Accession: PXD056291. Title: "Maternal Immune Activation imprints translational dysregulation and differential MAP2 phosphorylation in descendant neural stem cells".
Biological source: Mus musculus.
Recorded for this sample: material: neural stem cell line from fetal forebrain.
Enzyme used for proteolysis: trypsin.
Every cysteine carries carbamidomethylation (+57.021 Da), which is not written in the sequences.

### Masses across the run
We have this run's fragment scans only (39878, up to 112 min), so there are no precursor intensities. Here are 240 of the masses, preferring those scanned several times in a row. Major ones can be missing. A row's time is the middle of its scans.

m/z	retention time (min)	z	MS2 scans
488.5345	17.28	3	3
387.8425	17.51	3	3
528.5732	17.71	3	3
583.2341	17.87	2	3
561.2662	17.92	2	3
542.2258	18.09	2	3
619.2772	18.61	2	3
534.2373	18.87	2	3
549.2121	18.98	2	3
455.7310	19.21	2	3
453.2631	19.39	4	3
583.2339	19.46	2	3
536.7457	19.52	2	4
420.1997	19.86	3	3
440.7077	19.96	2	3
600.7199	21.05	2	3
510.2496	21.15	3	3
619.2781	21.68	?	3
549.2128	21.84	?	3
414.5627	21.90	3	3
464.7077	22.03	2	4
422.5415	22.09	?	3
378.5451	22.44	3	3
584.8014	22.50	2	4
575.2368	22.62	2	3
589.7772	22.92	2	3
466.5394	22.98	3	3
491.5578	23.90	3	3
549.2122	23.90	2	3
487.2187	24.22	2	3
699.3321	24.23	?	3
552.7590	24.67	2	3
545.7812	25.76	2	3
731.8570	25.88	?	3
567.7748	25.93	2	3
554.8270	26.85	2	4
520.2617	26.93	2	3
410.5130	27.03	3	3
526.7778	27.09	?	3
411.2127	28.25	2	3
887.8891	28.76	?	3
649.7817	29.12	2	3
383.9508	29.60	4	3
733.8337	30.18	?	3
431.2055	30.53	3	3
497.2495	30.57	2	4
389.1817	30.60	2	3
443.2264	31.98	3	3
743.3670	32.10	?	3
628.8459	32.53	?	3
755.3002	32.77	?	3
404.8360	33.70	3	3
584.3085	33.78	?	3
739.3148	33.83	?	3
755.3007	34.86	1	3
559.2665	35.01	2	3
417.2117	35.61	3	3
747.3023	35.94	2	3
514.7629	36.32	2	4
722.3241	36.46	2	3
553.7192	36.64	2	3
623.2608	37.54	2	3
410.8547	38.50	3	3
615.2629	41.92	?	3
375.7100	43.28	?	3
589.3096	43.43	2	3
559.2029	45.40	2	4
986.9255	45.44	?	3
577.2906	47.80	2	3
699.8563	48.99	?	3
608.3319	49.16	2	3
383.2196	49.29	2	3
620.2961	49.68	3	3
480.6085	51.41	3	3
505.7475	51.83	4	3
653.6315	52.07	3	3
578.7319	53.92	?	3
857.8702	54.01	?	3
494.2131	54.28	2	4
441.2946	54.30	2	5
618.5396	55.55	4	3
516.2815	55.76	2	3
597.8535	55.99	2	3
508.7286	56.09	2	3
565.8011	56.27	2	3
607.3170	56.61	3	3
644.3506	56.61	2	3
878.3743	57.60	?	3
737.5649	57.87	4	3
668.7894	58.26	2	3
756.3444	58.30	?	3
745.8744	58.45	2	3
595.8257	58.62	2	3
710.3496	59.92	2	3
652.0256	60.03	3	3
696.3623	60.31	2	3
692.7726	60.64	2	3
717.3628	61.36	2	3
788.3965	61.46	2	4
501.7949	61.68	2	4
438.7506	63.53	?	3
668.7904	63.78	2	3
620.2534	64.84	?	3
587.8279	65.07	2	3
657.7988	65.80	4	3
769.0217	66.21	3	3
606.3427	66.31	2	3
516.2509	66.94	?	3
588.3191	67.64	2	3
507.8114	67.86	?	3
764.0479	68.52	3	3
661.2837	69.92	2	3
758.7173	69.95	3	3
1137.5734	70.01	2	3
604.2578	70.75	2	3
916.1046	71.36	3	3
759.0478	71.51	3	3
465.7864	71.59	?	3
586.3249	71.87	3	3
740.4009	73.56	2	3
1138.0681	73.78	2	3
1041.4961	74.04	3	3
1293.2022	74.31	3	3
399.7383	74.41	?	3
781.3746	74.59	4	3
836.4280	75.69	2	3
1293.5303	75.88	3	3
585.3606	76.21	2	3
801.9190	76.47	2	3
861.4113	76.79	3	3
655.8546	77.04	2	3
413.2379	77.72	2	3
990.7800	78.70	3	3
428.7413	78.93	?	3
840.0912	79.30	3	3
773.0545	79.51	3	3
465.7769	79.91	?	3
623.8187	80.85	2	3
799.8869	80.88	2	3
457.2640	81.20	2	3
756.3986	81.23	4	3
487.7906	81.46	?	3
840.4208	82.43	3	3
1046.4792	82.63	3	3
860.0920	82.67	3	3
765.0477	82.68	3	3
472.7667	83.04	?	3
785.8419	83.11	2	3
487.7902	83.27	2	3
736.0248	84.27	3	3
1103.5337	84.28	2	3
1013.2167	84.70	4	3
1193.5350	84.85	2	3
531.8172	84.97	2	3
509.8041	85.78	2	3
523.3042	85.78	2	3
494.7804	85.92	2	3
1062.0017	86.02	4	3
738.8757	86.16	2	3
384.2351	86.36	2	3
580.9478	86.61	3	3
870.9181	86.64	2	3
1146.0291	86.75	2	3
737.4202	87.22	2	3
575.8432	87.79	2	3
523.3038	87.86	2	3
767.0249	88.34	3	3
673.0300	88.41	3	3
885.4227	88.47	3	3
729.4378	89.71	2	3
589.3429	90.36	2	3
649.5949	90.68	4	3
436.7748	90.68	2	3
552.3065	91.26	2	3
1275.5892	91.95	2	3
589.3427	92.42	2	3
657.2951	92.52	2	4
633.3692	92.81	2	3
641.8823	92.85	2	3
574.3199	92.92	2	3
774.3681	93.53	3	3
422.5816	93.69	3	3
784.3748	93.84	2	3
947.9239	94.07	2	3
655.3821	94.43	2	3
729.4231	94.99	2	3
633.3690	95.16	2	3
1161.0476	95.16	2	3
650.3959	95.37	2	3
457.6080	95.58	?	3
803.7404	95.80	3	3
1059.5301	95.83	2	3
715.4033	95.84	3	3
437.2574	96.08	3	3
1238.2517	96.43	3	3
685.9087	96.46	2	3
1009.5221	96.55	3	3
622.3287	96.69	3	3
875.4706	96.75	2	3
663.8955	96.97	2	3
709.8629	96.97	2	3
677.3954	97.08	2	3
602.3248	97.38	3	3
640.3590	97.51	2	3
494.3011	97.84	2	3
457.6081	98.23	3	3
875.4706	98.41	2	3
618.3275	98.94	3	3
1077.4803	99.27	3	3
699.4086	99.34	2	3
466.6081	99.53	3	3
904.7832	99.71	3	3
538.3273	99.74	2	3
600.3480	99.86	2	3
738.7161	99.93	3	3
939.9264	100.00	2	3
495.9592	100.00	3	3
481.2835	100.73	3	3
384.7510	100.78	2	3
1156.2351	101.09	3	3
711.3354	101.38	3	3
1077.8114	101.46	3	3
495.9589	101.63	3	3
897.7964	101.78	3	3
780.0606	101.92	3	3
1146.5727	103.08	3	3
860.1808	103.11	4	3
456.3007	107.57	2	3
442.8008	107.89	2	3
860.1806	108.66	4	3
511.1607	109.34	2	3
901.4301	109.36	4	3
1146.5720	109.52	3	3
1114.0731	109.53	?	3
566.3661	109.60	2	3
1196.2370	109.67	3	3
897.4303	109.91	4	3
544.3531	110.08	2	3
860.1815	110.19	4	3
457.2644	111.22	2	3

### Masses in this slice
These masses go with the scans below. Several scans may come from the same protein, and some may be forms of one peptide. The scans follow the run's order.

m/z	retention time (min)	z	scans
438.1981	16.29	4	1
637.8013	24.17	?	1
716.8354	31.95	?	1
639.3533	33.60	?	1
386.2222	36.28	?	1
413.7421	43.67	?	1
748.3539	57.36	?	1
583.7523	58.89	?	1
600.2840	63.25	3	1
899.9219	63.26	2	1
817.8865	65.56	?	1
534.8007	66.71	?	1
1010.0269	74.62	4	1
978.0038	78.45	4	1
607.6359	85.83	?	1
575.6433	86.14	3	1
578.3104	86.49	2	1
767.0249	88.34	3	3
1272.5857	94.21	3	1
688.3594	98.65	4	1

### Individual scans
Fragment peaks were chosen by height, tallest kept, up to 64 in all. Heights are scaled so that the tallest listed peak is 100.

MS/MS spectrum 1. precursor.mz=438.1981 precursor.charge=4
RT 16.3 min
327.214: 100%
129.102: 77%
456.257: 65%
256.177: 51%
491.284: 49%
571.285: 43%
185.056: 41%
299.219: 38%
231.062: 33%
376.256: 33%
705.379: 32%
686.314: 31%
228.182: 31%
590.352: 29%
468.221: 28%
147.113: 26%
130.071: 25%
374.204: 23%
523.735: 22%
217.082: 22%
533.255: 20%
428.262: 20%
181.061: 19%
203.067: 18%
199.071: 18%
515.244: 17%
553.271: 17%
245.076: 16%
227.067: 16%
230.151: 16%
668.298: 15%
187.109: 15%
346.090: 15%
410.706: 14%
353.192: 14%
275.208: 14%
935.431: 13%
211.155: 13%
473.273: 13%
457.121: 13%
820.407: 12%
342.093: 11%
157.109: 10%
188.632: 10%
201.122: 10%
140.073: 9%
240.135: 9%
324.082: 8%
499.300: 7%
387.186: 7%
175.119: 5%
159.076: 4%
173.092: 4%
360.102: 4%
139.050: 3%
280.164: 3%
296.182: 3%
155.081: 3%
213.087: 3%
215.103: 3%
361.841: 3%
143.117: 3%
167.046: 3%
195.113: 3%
Matched peaks:
y1: 147.113
y2: 275.208
y3: 376.256
y3^2+: 188.632
y4: 491.284
y5: 590.352
y6: 705.379
y6^2+: 353.192
y7: 820.407
y7^2+: 410.706
y8: 935.431
y8^2+: 468.221
b2: 256.177
b3: 327.214
b4: 456.257
b5: 571.285
b6: 686.314
y1-H2O: 129.102
y4-H2O: 473.273
y9-H2O^2+: 523.735
b5-H2O: 553.271
b6-H2O: 668.298
a2: 228.182
a3: 299.219
a4: 428.262
internal DV-CO: 187.109
internal DT-H2O: 199.071
internal DD-CO: 203.067
internal DV: 215.103
internal DT: 217.082
internal ED-H2O: 227.067
internal TK: 230.151
internal DD: 231.062
internal ED: 245.076
internal EDD-H2O: 342.093
internal DDD: 346.090
internal EDD: 360.102
Proposed peptides:
1) RVAEDDEDDDVDTKK [confident]

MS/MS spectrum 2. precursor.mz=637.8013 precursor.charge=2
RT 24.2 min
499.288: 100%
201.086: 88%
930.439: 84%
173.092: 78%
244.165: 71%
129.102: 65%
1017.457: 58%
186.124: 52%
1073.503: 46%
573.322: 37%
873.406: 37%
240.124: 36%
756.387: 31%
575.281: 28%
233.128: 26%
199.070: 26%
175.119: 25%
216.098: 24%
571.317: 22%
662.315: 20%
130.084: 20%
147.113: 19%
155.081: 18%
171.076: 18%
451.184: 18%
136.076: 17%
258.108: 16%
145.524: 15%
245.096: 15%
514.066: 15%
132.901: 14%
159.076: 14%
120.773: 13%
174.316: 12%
Matched peaks:
y1: 175.119
y5: 575.281
y6: 662.315
y8: 873.406
y9: 930.439
y10: 1017.457
b2: 159.076
Proposed peptides:
1) ASVSGPNSPSESR [confident]

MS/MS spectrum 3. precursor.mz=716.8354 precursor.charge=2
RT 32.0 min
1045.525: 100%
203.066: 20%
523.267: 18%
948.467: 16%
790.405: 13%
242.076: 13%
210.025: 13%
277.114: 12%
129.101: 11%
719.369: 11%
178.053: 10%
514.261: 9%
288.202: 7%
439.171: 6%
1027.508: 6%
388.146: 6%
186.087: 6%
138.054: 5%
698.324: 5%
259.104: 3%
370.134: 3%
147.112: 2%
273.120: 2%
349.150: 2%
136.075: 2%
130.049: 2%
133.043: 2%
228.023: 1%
Matched peaks:
y2: 288.202
y6: 719.369
y7: 790.405
y9: 948.467
y10: 1045.525
y10^2+: 523.267
b2: 203.066
b4: 388.146
y10-H2O: 1027.508
y10-H2O^2+: 514.261
b3-H2O: 242.076
b4-H2O: 370.134
internal GQ: 186.087
internal SGQ: 273.120
Proposed peptides:
1) DSGQPGTASSQELR [fairly confident]

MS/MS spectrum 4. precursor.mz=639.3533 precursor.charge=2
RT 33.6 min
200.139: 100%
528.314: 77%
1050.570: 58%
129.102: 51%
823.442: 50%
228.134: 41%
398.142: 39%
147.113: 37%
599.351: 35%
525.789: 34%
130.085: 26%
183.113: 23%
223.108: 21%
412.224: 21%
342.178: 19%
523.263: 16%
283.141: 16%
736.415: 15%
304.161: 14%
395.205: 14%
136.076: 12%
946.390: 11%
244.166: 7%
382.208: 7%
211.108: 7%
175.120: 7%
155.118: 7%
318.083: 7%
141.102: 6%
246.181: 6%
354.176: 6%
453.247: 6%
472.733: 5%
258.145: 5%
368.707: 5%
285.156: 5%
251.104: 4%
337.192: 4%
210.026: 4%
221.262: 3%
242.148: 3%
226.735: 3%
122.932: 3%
Matched peaks:
y1: 147.113
y2: 246.181
y5: 528.314
y6: 599.351
y7: 736.415
y7^2+: 368.707
y8: 823.442
y8^2+: 412.224
y11: 1050.570
y11^2+: 525.789
b2: 228.134
b3: 285.156
b4: 342.178
y1-H2O: 129.102
y1-NH3: 130.085
b2-NH3: 211.108
b10-NH3^2+: 472.733
a2: 200.139
internal GIS: 258.145
internal APN: 283.141
internal APNA: 354.176
internal PNAV: 382.208
internal GISH: 395.205
Proposed peptides:
1) NLGGISHAPNAVK [confident]

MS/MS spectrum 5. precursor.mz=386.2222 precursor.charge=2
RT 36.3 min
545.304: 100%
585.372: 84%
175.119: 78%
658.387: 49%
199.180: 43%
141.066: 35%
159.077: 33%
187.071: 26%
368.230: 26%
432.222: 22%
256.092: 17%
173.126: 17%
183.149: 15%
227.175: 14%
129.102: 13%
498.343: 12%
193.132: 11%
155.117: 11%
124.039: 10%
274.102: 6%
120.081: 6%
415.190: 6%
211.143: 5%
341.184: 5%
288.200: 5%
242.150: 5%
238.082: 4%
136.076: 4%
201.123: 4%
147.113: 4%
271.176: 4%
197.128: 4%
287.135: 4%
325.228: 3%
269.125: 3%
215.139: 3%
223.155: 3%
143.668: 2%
Matched peaks:
y1: 175.119
y2: 288.200
y4: 498.343
y5: 585.372
b2: 187.071
b3: 274.102
y2-NH3: 271.176
y3-NH3: 368.230
b3-H2O: 256.092
a2: 159.077
internal SI-CO: 173.126
internal IP-CO: 183.149
internal SI: 201.123
internal IP: 211.143
Proposed peptides:
1) GESIPIR [confident]

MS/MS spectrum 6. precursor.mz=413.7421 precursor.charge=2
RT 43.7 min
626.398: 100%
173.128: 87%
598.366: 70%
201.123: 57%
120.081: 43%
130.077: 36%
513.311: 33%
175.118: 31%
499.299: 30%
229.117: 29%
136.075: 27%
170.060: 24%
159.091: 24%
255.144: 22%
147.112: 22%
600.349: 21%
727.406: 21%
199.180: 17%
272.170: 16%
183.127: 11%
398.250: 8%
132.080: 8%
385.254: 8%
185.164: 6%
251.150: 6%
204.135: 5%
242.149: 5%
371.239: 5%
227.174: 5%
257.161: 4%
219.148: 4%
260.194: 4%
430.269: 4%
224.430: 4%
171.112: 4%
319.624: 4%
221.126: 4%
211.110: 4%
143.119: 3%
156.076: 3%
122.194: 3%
Matched peaks:
y1: 175.118
y2: 272.170
y3: 385.254
y4: 499.299
y5: 598.366
y6: 727.406
b2: 229.117
y2-NH3: 255.144
b2-H2O: 211.110
a2: 201.123
Proposed peptides:
1) VEVNIPR [confident]

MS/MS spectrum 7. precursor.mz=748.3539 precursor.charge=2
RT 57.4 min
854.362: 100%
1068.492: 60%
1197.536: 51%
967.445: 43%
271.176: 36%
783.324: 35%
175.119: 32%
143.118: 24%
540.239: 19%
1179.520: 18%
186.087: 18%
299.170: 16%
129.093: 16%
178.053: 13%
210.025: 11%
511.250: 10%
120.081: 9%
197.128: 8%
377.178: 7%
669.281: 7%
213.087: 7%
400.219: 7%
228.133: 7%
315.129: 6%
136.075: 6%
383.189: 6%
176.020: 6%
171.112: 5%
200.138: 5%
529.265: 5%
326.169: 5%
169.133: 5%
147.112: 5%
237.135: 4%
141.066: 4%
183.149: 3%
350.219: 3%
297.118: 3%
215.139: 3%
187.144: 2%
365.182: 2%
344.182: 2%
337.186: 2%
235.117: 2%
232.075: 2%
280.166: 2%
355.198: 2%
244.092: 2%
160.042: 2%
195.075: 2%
Matched peaks:
y1: 175.119
y3: 377.178
y4: 540.239
y5: 669.281
y6: 783.324
y7: 854.362
y8: 967.445
y9: 1068.492
y10: 1197.536
b3: 186.087
b4: 299.170
b6: 529.265
y10-H2O: 1179.520
b6-H2O: 511.250
a4: 271.176
internal GI-CO: 143.118
internal GI: 171.112
internal TI-CO: 187.144
internal TI-H2O: 197.128
internal TI: 215.139
internal GGI: 228.133
internal NE: 244.092
internal ANE-H2O: 297.118
internal ANE: 315.129
internal IET-H2O: 326.169
internal IET: 344.182
internal TIAN: 400.219
immonium Y: 136.075
Proposed peptides:
1) AGGIETIANEYSDR [confident]

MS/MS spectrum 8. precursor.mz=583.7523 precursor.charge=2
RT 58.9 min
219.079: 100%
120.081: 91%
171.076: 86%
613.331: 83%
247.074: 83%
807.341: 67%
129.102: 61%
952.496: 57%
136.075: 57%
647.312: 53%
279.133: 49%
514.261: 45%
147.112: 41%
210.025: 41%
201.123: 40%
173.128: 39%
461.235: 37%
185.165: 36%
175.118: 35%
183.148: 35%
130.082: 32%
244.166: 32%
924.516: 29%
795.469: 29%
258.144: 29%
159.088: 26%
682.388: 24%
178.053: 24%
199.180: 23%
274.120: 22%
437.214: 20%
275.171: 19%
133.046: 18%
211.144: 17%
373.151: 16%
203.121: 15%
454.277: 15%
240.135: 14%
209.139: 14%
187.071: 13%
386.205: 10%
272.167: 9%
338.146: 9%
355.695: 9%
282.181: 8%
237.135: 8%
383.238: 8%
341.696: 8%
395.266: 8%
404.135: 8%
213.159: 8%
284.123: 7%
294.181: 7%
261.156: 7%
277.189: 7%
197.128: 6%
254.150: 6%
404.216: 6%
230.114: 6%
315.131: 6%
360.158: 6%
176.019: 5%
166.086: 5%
Matched peaks:
y1: 147.112
y2: 275.171
y3: 404.216
y4: 461.235
y5: 647.312
y6: 807.341
b2: 247.074
b3: 360.158
y1-H2O: 129.102
y2-NH3: 258.144
y3-H2O: 386.205
a2: 219.079
internal GEQ: 315.131
internal WGE: 373.151
internal CWG: 404.135
Proposed peptides:
1) DMICWGEQK [confident]

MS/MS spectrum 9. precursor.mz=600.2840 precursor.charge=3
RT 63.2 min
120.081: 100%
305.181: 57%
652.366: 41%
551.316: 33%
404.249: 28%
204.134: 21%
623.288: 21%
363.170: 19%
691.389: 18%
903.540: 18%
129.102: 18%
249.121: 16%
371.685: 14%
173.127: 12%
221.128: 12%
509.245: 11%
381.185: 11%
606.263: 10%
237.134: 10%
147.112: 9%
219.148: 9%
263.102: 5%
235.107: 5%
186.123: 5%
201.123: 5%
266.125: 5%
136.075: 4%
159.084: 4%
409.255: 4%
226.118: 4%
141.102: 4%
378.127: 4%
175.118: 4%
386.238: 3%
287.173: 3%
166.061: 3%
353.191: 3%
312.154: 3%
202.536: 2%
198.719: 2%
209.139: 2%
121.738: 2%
Matched peaks:
y1: 147.112
y2: 204.134
y3: 305.181
y4: 404.249
y5: 551.316
y6: 652.366
b4: 381.185
b5: 509.245
b6: 623.288
y1-H2O: 129.102
y2-H2O: 186.123
y3-H2O: 287.173
y4-H2O: 386.238
b3-H2O: 226.118
b6-NH3: 606.263
a4: 353.191
internal VT-CO: 173.127
internal VT: 201.123
internal VH-CO: 209.139
internal FT-CO: 221.128
internal FD-CO: 235.107
internal VH: 237.134
internal FT: 249.121
internal FD: 263.102
internal HQ: 266.125
internal FDD: 378.127
immonium F: 120.081
Proposed peptides:
1) GSVHQNFDDFTFVTGK [confident]

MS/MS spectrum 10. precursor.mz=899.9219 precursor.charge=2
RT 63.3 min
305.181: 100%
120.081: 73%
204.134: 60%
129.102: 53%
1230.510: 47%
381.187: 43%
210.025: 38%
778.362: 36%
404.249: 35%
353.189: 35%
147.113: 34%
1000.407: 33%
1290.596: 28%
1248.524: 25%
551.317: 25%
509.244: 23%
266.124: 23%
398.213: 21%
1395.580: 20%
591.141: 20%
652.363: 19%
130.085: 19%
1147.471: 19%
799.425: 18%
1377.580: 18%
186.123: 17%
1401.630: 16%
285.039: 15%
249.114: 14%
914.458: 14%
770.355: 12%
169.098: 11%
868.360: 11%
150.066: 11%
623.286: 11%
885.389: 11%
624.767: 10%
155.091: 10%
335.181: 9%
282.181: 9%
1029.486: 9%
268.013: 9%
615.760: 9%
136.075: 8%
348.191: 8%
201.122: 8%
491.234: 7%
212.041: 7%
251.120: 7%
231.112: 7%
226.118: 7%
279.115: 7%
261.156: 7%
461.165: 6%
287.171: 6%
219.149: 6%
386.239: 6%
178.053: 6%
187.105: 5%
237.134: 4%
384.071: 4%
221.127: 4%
The same neutral mass as scan 9, in a different charge state and at about the same time. The peaks in common include that scan's b5, b6, y1, y2, y3, y4, y5 and y6.
Matched peaks:
y1: 147.113
y2: 204.134
y3: 305.181
y4: 404.249
y5: 551.317
y6: 652.363
y7: 799.425
y8: 914.458
y9: 1029.486
y11: 1290.596
y13^2+: 778.362
b4: 381.187
b5: 509.244
b6: 623.286
b7: 770.355
b8: 885.389
b9: 1000.407
b10: 1147.471
b11: 1248.524
b11^2+: 624.767
b12: 1395.580
y1-H2O: 129.102
y1-NH3: 130.085
y2-H2O: 186.123
y2-NH3: 187.105
y3-H2O: 287.171
y4-H2O: 386.239
y12-NH3: 1401.630
b3-H2O: 226.118
b5-H2O: 491.234
b8-NH3: 868.360
b11-H2O: 1230.510
b11-H2O^2+: 615.760
b12-H2O: 1377.580
a4: 353.189
internal VT: 201.122
internal VH: 237.134
internal HQ: 266.124
internal TFV: 348.191
immonium F: 120.081
Proposed peptides:
1) GSVHQNFDDFTFVTGK [confident]

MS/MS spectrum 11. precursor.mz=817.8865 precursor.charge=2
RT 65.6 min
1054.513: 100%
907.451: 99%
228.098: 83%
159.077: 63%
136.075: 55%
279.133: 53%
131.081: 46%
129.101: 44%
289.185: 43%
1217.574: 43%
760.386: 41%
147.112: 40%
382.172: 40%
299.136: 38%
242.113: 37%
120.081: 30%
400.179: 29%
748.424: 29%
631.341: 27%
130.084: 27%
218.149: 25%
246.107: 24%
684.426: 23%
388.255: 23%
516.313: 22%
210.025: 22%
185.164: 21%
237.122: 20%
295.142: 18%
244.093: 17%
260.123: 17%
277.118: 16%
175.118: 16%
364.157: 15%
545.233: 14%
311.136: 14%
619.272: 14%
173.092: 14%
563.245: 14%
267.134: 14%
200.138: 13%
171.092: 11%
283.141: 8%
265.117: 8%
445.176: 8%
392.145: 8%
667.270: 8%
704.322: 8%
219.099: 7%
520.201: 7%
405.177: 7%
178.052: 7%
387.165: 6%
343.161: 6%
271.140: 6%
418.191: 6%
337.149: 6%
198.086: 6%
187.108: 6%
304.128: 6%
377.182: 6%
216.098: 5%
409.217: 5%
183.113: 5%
Matched peaks:
y1: 147.112
y2: 218.149
y3: 289.185
y4: 388.255
y5: 516.313
y6: 631.341
y7: 760.386
y8: 907.451
y9: 1054.513
y10: 1217.574
b2: 159.077
b3: 246.107
b5: 418.191
y1-H2O: 129.101
y1-NH3: 130.084
y2-H2O: 200.138
b3-H2O: 228.098
b4-H2O: 299.136
b5-H2O: 400.179
b6-H2O: 563.245
a2: 131.081
internal AT: 173.092
internal DQ-CO: 216.098
internal TY-CO: 237.122
internal SAT-H2O: 242.113
internal DQ: 244.093
internal SAT: 260.123
internal TY: 265.117
internal FE: 277.118
internal YF-CO: 283.141
internal FF: 295.142
internal YF: 311.136
internal DQV: 343.161
internal FED: 392.145
internal FEDQ: 520.201
immonium F: 120.081
immonium Y: 136.075
Proposed peptides:
1) SASATYFFEDQVAAK [confident]

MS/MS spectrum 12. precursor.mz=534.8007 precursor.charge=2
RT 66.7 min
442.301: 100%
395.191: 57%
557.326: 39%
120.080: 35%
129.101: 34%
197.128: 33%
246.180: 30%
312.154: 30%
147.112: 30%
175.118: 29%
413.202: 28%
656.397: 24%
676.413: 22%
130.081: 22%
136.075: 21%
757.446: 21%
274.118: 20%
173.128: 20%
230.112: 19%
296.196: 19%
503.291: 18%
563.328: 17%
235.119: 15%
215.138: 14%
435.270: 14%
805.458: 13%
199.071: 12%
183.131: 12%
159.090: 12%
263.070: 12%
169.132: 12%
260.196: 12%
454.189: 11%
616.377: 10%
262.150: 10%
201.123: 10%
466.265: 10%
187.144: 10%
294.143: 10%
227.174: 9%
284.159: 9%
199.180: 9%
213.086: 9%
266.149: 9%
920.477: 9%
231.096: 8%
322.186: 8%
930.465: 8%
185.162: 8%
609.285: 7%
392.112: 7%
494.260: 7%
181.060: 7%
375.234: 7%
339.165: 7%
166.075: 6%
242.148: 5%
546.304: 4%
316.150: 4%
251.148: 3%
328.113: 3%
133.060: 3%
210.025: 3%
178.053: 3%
Matched peaks:
y1: 147.112
y2: 246.180
y4: 442.301
y5: 557.326
y6: 656.397
y7: 757.446
b2: 199.071
b3: 312.154
b4: 413.202
y1-H2O: 129.101
b2-H2O: 181.060
b3-H2O: 294.143
b4-H2O: 395.191
b5-H2O: 494.260
b6-H2O: 609.285
a3: 284.159
internal PVV: 296.196
internal TVD: 316.150
Proposed peptides:
1) [-17.0265]-QSLTVDPVVK [confident]

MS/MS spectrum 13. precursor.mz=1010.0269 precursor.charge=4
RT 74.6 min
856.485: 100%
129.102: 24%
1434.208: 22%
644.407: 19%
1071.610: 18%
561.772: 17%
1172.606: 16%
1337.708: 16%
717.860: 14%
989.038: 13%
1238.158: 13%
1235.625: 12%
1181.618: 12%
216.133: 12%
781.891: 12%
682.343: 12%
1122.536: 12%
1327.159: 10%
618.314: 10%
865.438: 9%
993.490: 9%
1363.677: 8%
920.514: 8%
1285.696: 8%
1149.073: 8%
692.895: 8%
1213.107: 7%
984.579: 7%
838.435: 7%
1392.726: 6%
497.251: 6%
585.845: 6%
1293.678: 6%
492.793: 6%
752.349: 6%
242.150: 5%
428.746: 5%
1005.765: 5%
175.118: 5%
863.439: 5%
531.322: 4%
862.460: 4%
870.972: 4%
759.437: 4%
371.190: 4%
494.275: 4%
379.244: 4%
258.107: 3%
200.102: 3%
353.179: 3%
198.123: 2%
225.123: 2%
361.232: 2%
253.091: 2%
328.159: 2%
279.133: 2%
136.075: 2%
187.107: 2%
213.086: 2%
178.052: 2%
Matched peaks:
y1: 175.118
y5: 531.322
y6: 644.407
y7: 759.437
y8: 856.485
y8^2+: 428.746
y9: 984.579
y9^2+: 492.793
y10: 1071.610
y11^2+: 585.845
y12: 1285.696
y13^2+: 692.895
y16^2+: 870.972
y17^2+: 920.514
y18^2+: 989.038
y21^2+: 1181.618
y22^2+: 1238.158
y24^2+: 1337.708
b3: 379.244
b4: 494.275
b6: 752.349
b7: 865.438
b8: 993.490
b8^2+: 497.251
b9: 1122.536
b9^2+: 561.772
b10: 1235.625
b10^2+: 618.314
b11: 1363.677
b11^2+: 682.343
b12^2+: 717.860
b13^2+: 781.891
b14^2+: 838.435
b19^2+: 1149.073
b20^2+: 1213.107
b22^2+: 1327.159
b24^2+: 1434.208
y16-NH3^2+: 862.460
y21-H2O^2+: 1172.606
y23-NH3^2+: 1293.678
y25-H2O^2+: 1392.726
b3-H2O: 361.232
parent-NH3^4+: 1005.765
internal VS: 187.107
internal SK-H2O: 198.123
internal QA: 200.102
internal PD: 213.086
internal SK: 216.133
internal IQ: 242.150
internal HD: 253.091
internal QE: 258.107
internal QAQ: 328.159
internal EIQ-H2O: 353.179
internal EIQ: 371.190
Proposed peptides:
1) KLHDEEIQELQAQIQEQHVQIDVDVSKPDLTAALR [confident]

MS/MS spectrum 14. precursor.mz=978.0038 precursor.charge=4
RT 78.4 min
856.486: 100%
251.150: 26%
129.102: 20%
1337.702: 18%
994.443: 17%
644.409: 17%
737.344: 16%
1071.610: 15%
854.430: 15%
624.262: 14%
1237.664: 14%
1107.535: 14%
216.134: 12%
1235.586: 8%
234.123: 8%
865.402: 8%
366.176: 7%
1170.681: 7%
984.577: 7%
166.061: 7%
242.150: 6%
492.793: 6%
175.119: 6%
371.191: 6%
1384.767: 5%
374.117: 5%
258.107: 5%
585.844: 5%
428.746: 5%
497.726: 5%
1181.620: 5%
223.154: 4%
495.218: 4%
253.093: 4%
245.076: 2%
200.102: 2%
Against scan 13, this peptide measures about 128.09 Da lighter. Recurring here: scan 13's y8, y8^2+, y9, y9^2+, y10, y11^2+, y21^2+ and y24^2+. Moved by the same mass: scan 13's b3 to 251.150 (b2 here), b4 to 366.176 (b3 here), b6 to 624.262 (b5 here), b7 to 737.344 (b6 here), b8 to 865.402 (b7 here).
Matched peaks:
y1: 175.119
y6: 644.409
y8: 856.486
y8^2+: 428.746
y9: 984.577
y9^2+: 492.793
y10: 1071.610
y11: 1170.681
y11^2+: 585.844
y13: 1384.767
y21^2+: 1181.620
y24^2+: 1337.702
b2: 251.150
b3: 366.176
b4: 495.218
b5: 624.262
b6: 737.344
b7: 865.402
b8: 994.443
b8^2+: 497.726
b9: 1107.535
b10: 1235.586
a2: 223.154
internal QA: 200.102
internal SK: 216.134
internal IQ: 242.150
internal DE: 245.076
internal HD: 253.093
internal QE: 258.107
internal EIQ: 371.191
internal DEE: 374.117
Proposed peptides:
1) LHDEEIQELQAQIQEQHVQIDVDVSKPDLTAALR [confident]

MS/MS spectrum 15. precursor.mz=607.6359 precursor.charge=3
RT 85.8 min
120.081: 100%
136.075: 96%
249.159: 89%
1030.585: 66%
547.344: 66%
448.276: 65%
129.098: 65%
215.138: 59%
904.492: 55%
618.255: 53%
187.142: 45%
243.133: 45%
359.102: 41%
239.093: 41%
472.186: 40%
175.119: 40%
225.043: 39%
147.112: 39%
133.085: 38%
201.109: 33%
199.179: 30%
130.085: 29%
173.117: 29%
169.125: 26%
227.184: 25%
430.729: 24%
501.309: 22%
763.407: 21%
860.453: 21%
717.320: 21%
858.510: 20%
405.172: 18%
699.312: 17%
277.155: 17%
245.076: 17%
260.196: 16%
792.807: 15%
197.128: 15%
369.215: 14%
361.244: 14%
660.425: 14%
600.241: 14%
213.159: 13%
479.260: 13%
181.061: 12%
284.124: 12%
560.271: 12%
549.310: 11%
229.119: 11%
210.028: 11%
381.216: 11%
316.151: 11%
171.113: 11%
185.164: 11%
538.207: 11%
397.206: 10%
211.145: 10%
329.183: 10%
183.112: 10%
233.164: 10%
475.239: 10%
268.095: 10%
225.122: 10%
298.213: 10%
Matched peaks:
y1: 147.112
y2: 260.196
y3: 361.244
y4: 448.276
y5: 547.344
y6: 660.425
y8: 904.492
b5: 618.255
b6: 717.320
y1-NH3: 130.085
b3-H2O: 359.102
b4-H2O: 472.186
b5-H2O: 600.241
b6-H2O: 699.312
internal SLQ: 329.183
Proposed peptides:
1) ECSLQVAEDELVSTLK [confident]

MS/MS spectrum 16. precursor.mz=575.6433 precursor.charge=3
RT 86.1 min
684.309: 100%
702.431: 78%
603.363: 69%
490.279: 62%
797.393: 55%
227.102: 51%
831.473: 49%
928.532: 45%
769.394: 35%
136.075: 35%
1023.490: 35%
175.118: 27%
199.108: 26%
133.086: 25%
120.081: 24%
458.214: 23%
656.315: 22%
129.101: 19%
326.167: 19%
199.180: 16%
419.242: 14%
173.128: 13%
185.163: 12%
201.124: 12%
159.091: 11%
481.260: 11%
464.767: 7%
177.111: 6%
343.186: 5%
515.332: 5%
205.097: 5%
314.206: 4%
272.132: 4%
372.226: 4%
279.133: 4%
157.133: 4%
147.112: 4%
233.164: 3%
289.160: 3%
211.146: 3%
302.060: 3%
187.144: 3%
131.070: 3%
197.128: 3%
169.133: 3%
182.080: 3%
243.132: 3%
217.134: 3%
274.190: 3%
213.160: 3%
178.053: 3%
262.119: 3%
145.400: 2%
Matched peaks:
y1: 175.118
y3: 419.242
y4: 490.279
y5: 603.363
y6: 702.431
y7: 831.473
y8: 928.532
y8^2+: 464.767
b2: 343.186
b3: 458.214
b5: 684.309
b6: 797.393
b8: 1023.490
a5: 656.315
a6: 769.394
internal VL-CO: 185.163
internal PE-CO: 199.108
internal LP: 211.146
internal VL: 213.160
internal PE: 227.102
internal EL: 243.132
internal RD: 272.132
immonium W: 159.091
Proposed peptides:
1) WRDPELPEVLAMLR [confident]

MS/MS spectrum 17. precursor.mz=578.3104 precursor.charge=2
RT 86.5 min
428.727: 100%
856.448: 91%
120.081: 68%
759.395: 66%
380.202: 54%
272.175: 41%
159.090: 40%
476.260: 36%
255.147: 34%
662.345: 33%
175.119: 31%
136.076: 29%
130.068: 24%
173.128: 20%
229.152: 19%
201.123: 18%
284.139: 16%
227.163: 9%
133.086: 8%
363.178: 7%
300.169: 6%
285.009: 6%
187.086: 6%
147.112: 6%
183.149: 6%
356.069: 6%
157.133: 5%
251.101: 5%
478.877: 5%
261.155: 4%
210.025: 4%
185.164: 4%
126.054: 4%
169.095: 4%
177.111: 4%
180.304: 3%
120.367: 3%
Matched peaks:
y1: 175.119
y3: 363.178
y4: 476.260
y5: 662.345
y6: 759.395
y6^2+: 380.202
y7: 856.448
y7^2+: 428.727
b2: 300.169
a2: 272.175
internal PW: 284.139
immonium W: 159.090
Proposed peptides:
1) WLPPWLMGR [confident]

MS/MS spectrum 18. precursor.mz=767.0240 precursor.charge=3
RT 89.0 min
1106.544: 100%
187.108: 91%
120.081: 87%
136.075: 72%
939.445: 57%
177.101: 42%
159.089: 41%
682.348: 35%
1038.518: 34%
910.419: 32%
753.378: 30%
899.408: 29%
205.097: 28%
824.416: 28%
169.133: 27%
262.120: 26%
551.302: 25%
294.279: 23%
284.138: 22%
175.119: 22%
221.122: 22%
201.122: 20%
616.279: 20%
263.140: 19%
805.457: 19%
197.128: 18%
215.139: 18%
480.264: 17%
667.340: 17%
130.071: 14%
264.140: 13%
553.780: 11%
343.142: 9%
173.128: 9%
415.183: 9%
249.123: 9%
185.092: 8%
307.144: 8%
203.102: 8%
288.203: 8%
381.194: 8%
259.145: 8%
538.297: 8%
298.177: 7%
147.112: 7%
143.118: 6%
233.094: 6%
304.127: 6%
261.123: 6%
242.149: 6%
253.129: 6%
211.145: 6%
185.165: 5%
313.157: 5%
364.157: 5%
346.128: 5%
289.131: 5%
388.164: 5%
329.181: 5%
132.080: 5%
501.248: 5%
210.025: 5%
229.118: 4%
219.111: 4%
Matched peaks:
y1: 175.119
y4: 538.297
y5: 667.340
y7: 910.419
y9: 1106.544
y9^2+: 553.780
b4: 388.164
b5: 501.248
b6: 616.279
b8: 899.408
a3: 289.131
immonium Y: 136.075
immonium W: 159.089
Proposed peptides:
1) CGVALDPWMYPVNEELYSR [confident]

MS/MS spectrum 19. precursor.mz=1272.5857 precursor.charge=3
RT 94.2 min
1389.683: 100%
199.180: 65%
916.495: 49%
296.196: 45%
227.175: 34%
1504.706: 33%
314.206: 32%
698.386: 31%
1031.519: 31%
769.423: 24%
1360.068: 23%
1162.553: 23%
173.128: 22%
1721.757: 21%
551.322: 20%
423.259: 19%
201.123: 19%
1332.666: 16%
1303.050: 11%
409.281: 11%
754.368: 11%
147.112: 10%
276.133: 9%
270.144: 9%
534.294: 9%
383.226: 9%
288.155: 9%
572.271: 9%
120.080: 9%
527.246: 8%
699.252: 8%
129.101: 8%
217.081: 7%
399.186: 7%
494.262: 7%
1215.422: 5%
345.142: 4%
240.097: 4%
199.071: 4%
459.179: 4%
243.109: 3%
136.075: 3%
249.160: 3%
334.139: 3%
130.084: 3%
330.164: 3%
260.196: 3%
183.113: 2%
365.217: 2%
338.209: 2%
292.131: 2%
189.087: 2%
Matched peaks:
y1: 147.112
y2: 260.196
y3: 423.259
y4: 551.322
y5: 698.386
y6: 769.423
y7: 916.495
y8: 1031.519
y9: 1162.553
y11: 1332.666
y12: 1389.683
y13: 1504.706
y15: 1721.757
y24^2+: 1360.068
b2: 227.175
b3: 314.206
y1-H2O: 129.101
y1-NH3: 130.084
y4-NH3: 534.294
b3-H2O: 296.196
b4-H2O: 409.281
a2: 199.180
internal IS-CO: 173.128
internal IS-H2O: 183.113
internal SE-CO: 189.087
internal SE-H2O: 199.071
internal IS: 201.123
internal SE: 217.081
internal QN: 243.109
internal SLS-H2O: 270.144
internal FQ: 276.133
internal SLS: 288.155
internal QY: 292.131
internal LSE: 330.164
internal DFA: 334.139
internal SEQ: 345.142
internal SEQN: 459.179
immonium F: 120.080
immonium Y: 136.075
Proposed peptides:
1) LISLSEQNLVDCSHAQGNQGCN[+0.9840]GGLMDFAFQYIK [fairly confident]

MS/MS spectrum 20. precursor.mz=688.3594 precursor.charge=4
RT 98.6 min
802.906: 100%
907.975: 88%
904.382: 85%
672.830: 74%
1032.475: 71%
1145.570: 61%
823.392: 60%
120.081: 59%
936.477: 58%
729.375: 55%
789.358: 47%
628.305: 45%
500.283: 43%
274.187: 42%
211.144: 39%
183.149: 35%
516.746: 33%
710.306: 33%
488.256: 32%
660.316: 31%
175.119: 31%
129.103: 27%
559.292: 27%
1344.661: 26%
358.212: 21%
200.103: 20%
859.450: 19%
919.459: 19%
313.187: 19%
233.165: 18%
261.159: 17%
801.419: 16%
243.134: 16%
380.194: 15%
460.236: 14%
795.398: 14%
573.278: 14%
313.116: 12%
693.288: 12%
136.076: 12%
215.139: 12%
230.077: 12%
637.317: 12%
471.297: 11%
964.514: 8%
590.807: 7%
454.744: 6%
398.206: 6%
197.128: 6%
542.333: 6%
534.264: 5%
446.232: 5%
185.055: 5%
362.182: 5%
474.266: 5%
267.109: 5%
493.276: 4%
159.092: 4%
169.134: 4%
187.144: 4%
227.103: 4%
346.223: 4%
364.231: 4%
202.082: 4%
Matched peaks:
y1: 175.119
y2: 274.187
y4: 500.283
y5: 660.316
y6: 789.358
y7: 904.382
y8: 1032.475
y8^2+: 516.746
y9: 1145.570
y9^2+: 573.278
y10^2+: 637.317
y11: 1344.661
y11^2+: 672.830
y12^2+: 729.375
y13^2+: 802.906
y14^2+: 859.450
y15^2+: 907.975
y16^2+: 964.514
b2: 230.077
b6: 710.306
b7: 823.392
b8: 936.477
y10-H2O^2+: 628.305
b3-H2O: 313.116
b6-NH3: 693.288
b8-NH3: 919.459
b8-NH3^2+: 460.236
a2: 202.082
a7: 795.398
internal LP-CO: 183.149
internal TI-CO: 187.144
internal TI-H2O: 197.128
internal AQ: 200.103
internal LP: 211.144
internal TI: 215.139
internal PE: 227.103
internal LF-CO: 233.165
internal IE: 243.134
internal LF: 261.159
internal EH: 267.109
internal LAQ: 313.187
internal PLF: 358.212
internal IEH-H2O: 362.182
internal HLL: 364.231
internal IEH: 380.194
internal LPLF: 471.297
internal IEHL: 493.276
internal PLFLA: 542.333
immonium F: 120.081
Proposed peptides:
1) DNTIEHLLPLFLAQLKDECPEVR [confident]

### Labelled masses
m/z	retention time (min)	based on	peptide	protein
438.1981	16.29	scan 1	RVAEDDEDDDVDTKK	Ptma
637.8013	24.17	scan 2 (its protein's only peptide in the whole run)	ASVSGPNSPSESR	Mid2 (rests on one peptide)
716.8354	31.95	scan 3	DSGQPGTASSQELR	Lrig1
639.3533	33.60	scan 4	NLGGISHAPNAVK	Ggh
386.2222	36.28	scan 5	GESIPIR	Vps26b (or a close relative)
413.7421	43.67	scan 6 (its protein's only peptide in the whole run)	VEVNIPR	Pelo (rests on one peptide)
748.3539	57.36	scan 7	AGGIETIANEYSDR	Hspa4
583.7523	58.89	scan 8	DMICWGEQK	Pmvk
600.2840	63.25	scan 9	GSVHQNFDDFTFVTGK	Pla2g7
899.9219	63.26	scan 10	GSVHQNFDDFTFVTGK	Pla2g7
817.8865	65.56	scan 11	SASATYFFEDQVAAK	Pla2g7
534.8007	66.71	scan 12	[-17.0265]-QSLTVDPVVK	Hspa4
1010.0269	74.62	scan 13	KLHDEEIQELQAQIQEQHVQIDVDVSKPDLTAALR	Vim
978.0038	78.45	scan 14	LHDEEIQELQAQIQEQHVQIDVDVSKPDLTAALR	Vim
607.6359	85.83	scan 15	ECSLQVAEDELVSTLK	Ubl4a
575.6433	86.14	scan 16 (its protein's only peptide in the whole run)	WRDPELPEVLAMLR	Arvcf (rests on one peptide)
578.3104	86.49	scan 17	WLPPWLMGR	Lrig1
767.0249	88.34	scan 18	CGVALDPWMYPVNEELYSR	Pla2g7
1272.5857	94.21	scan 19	LISLSEQNLVDCSHAQGNQGCN[+0.9840]GGLMDFAFQYIK	Ctsl
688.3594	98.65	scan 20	DNTIEHLLPLFLAQLKDECPEVR	Ppp2r1a

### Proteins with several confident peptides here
- Scans 3 and 17: 2 peptides of Leucine-rich repeats and immunoglobulin-like domains protein 1 (Lrig1, P70193). These scans cover residues 452-460 and 948-961 of its 1091 residues.
- Scans 7 and 12: 2 peptides of Heat shock 70 kDa protein 4 (Hspa4, Q61316). These scans cover residues 20-33 and 756-765 of its 841 residues.
- Scans 9, 10, 11 and 18: 3 peptides of Platelet-activating factor acetylhydrolase (Pla2g7, Q60963). These scans cover residues 182-196, 290-308 and 347-362 of its 440 residues.
- Scans 13 and 14: 2 peptides of Vimentin (Vim, P20152). These scans cover residues 236-270 of its 466 residues.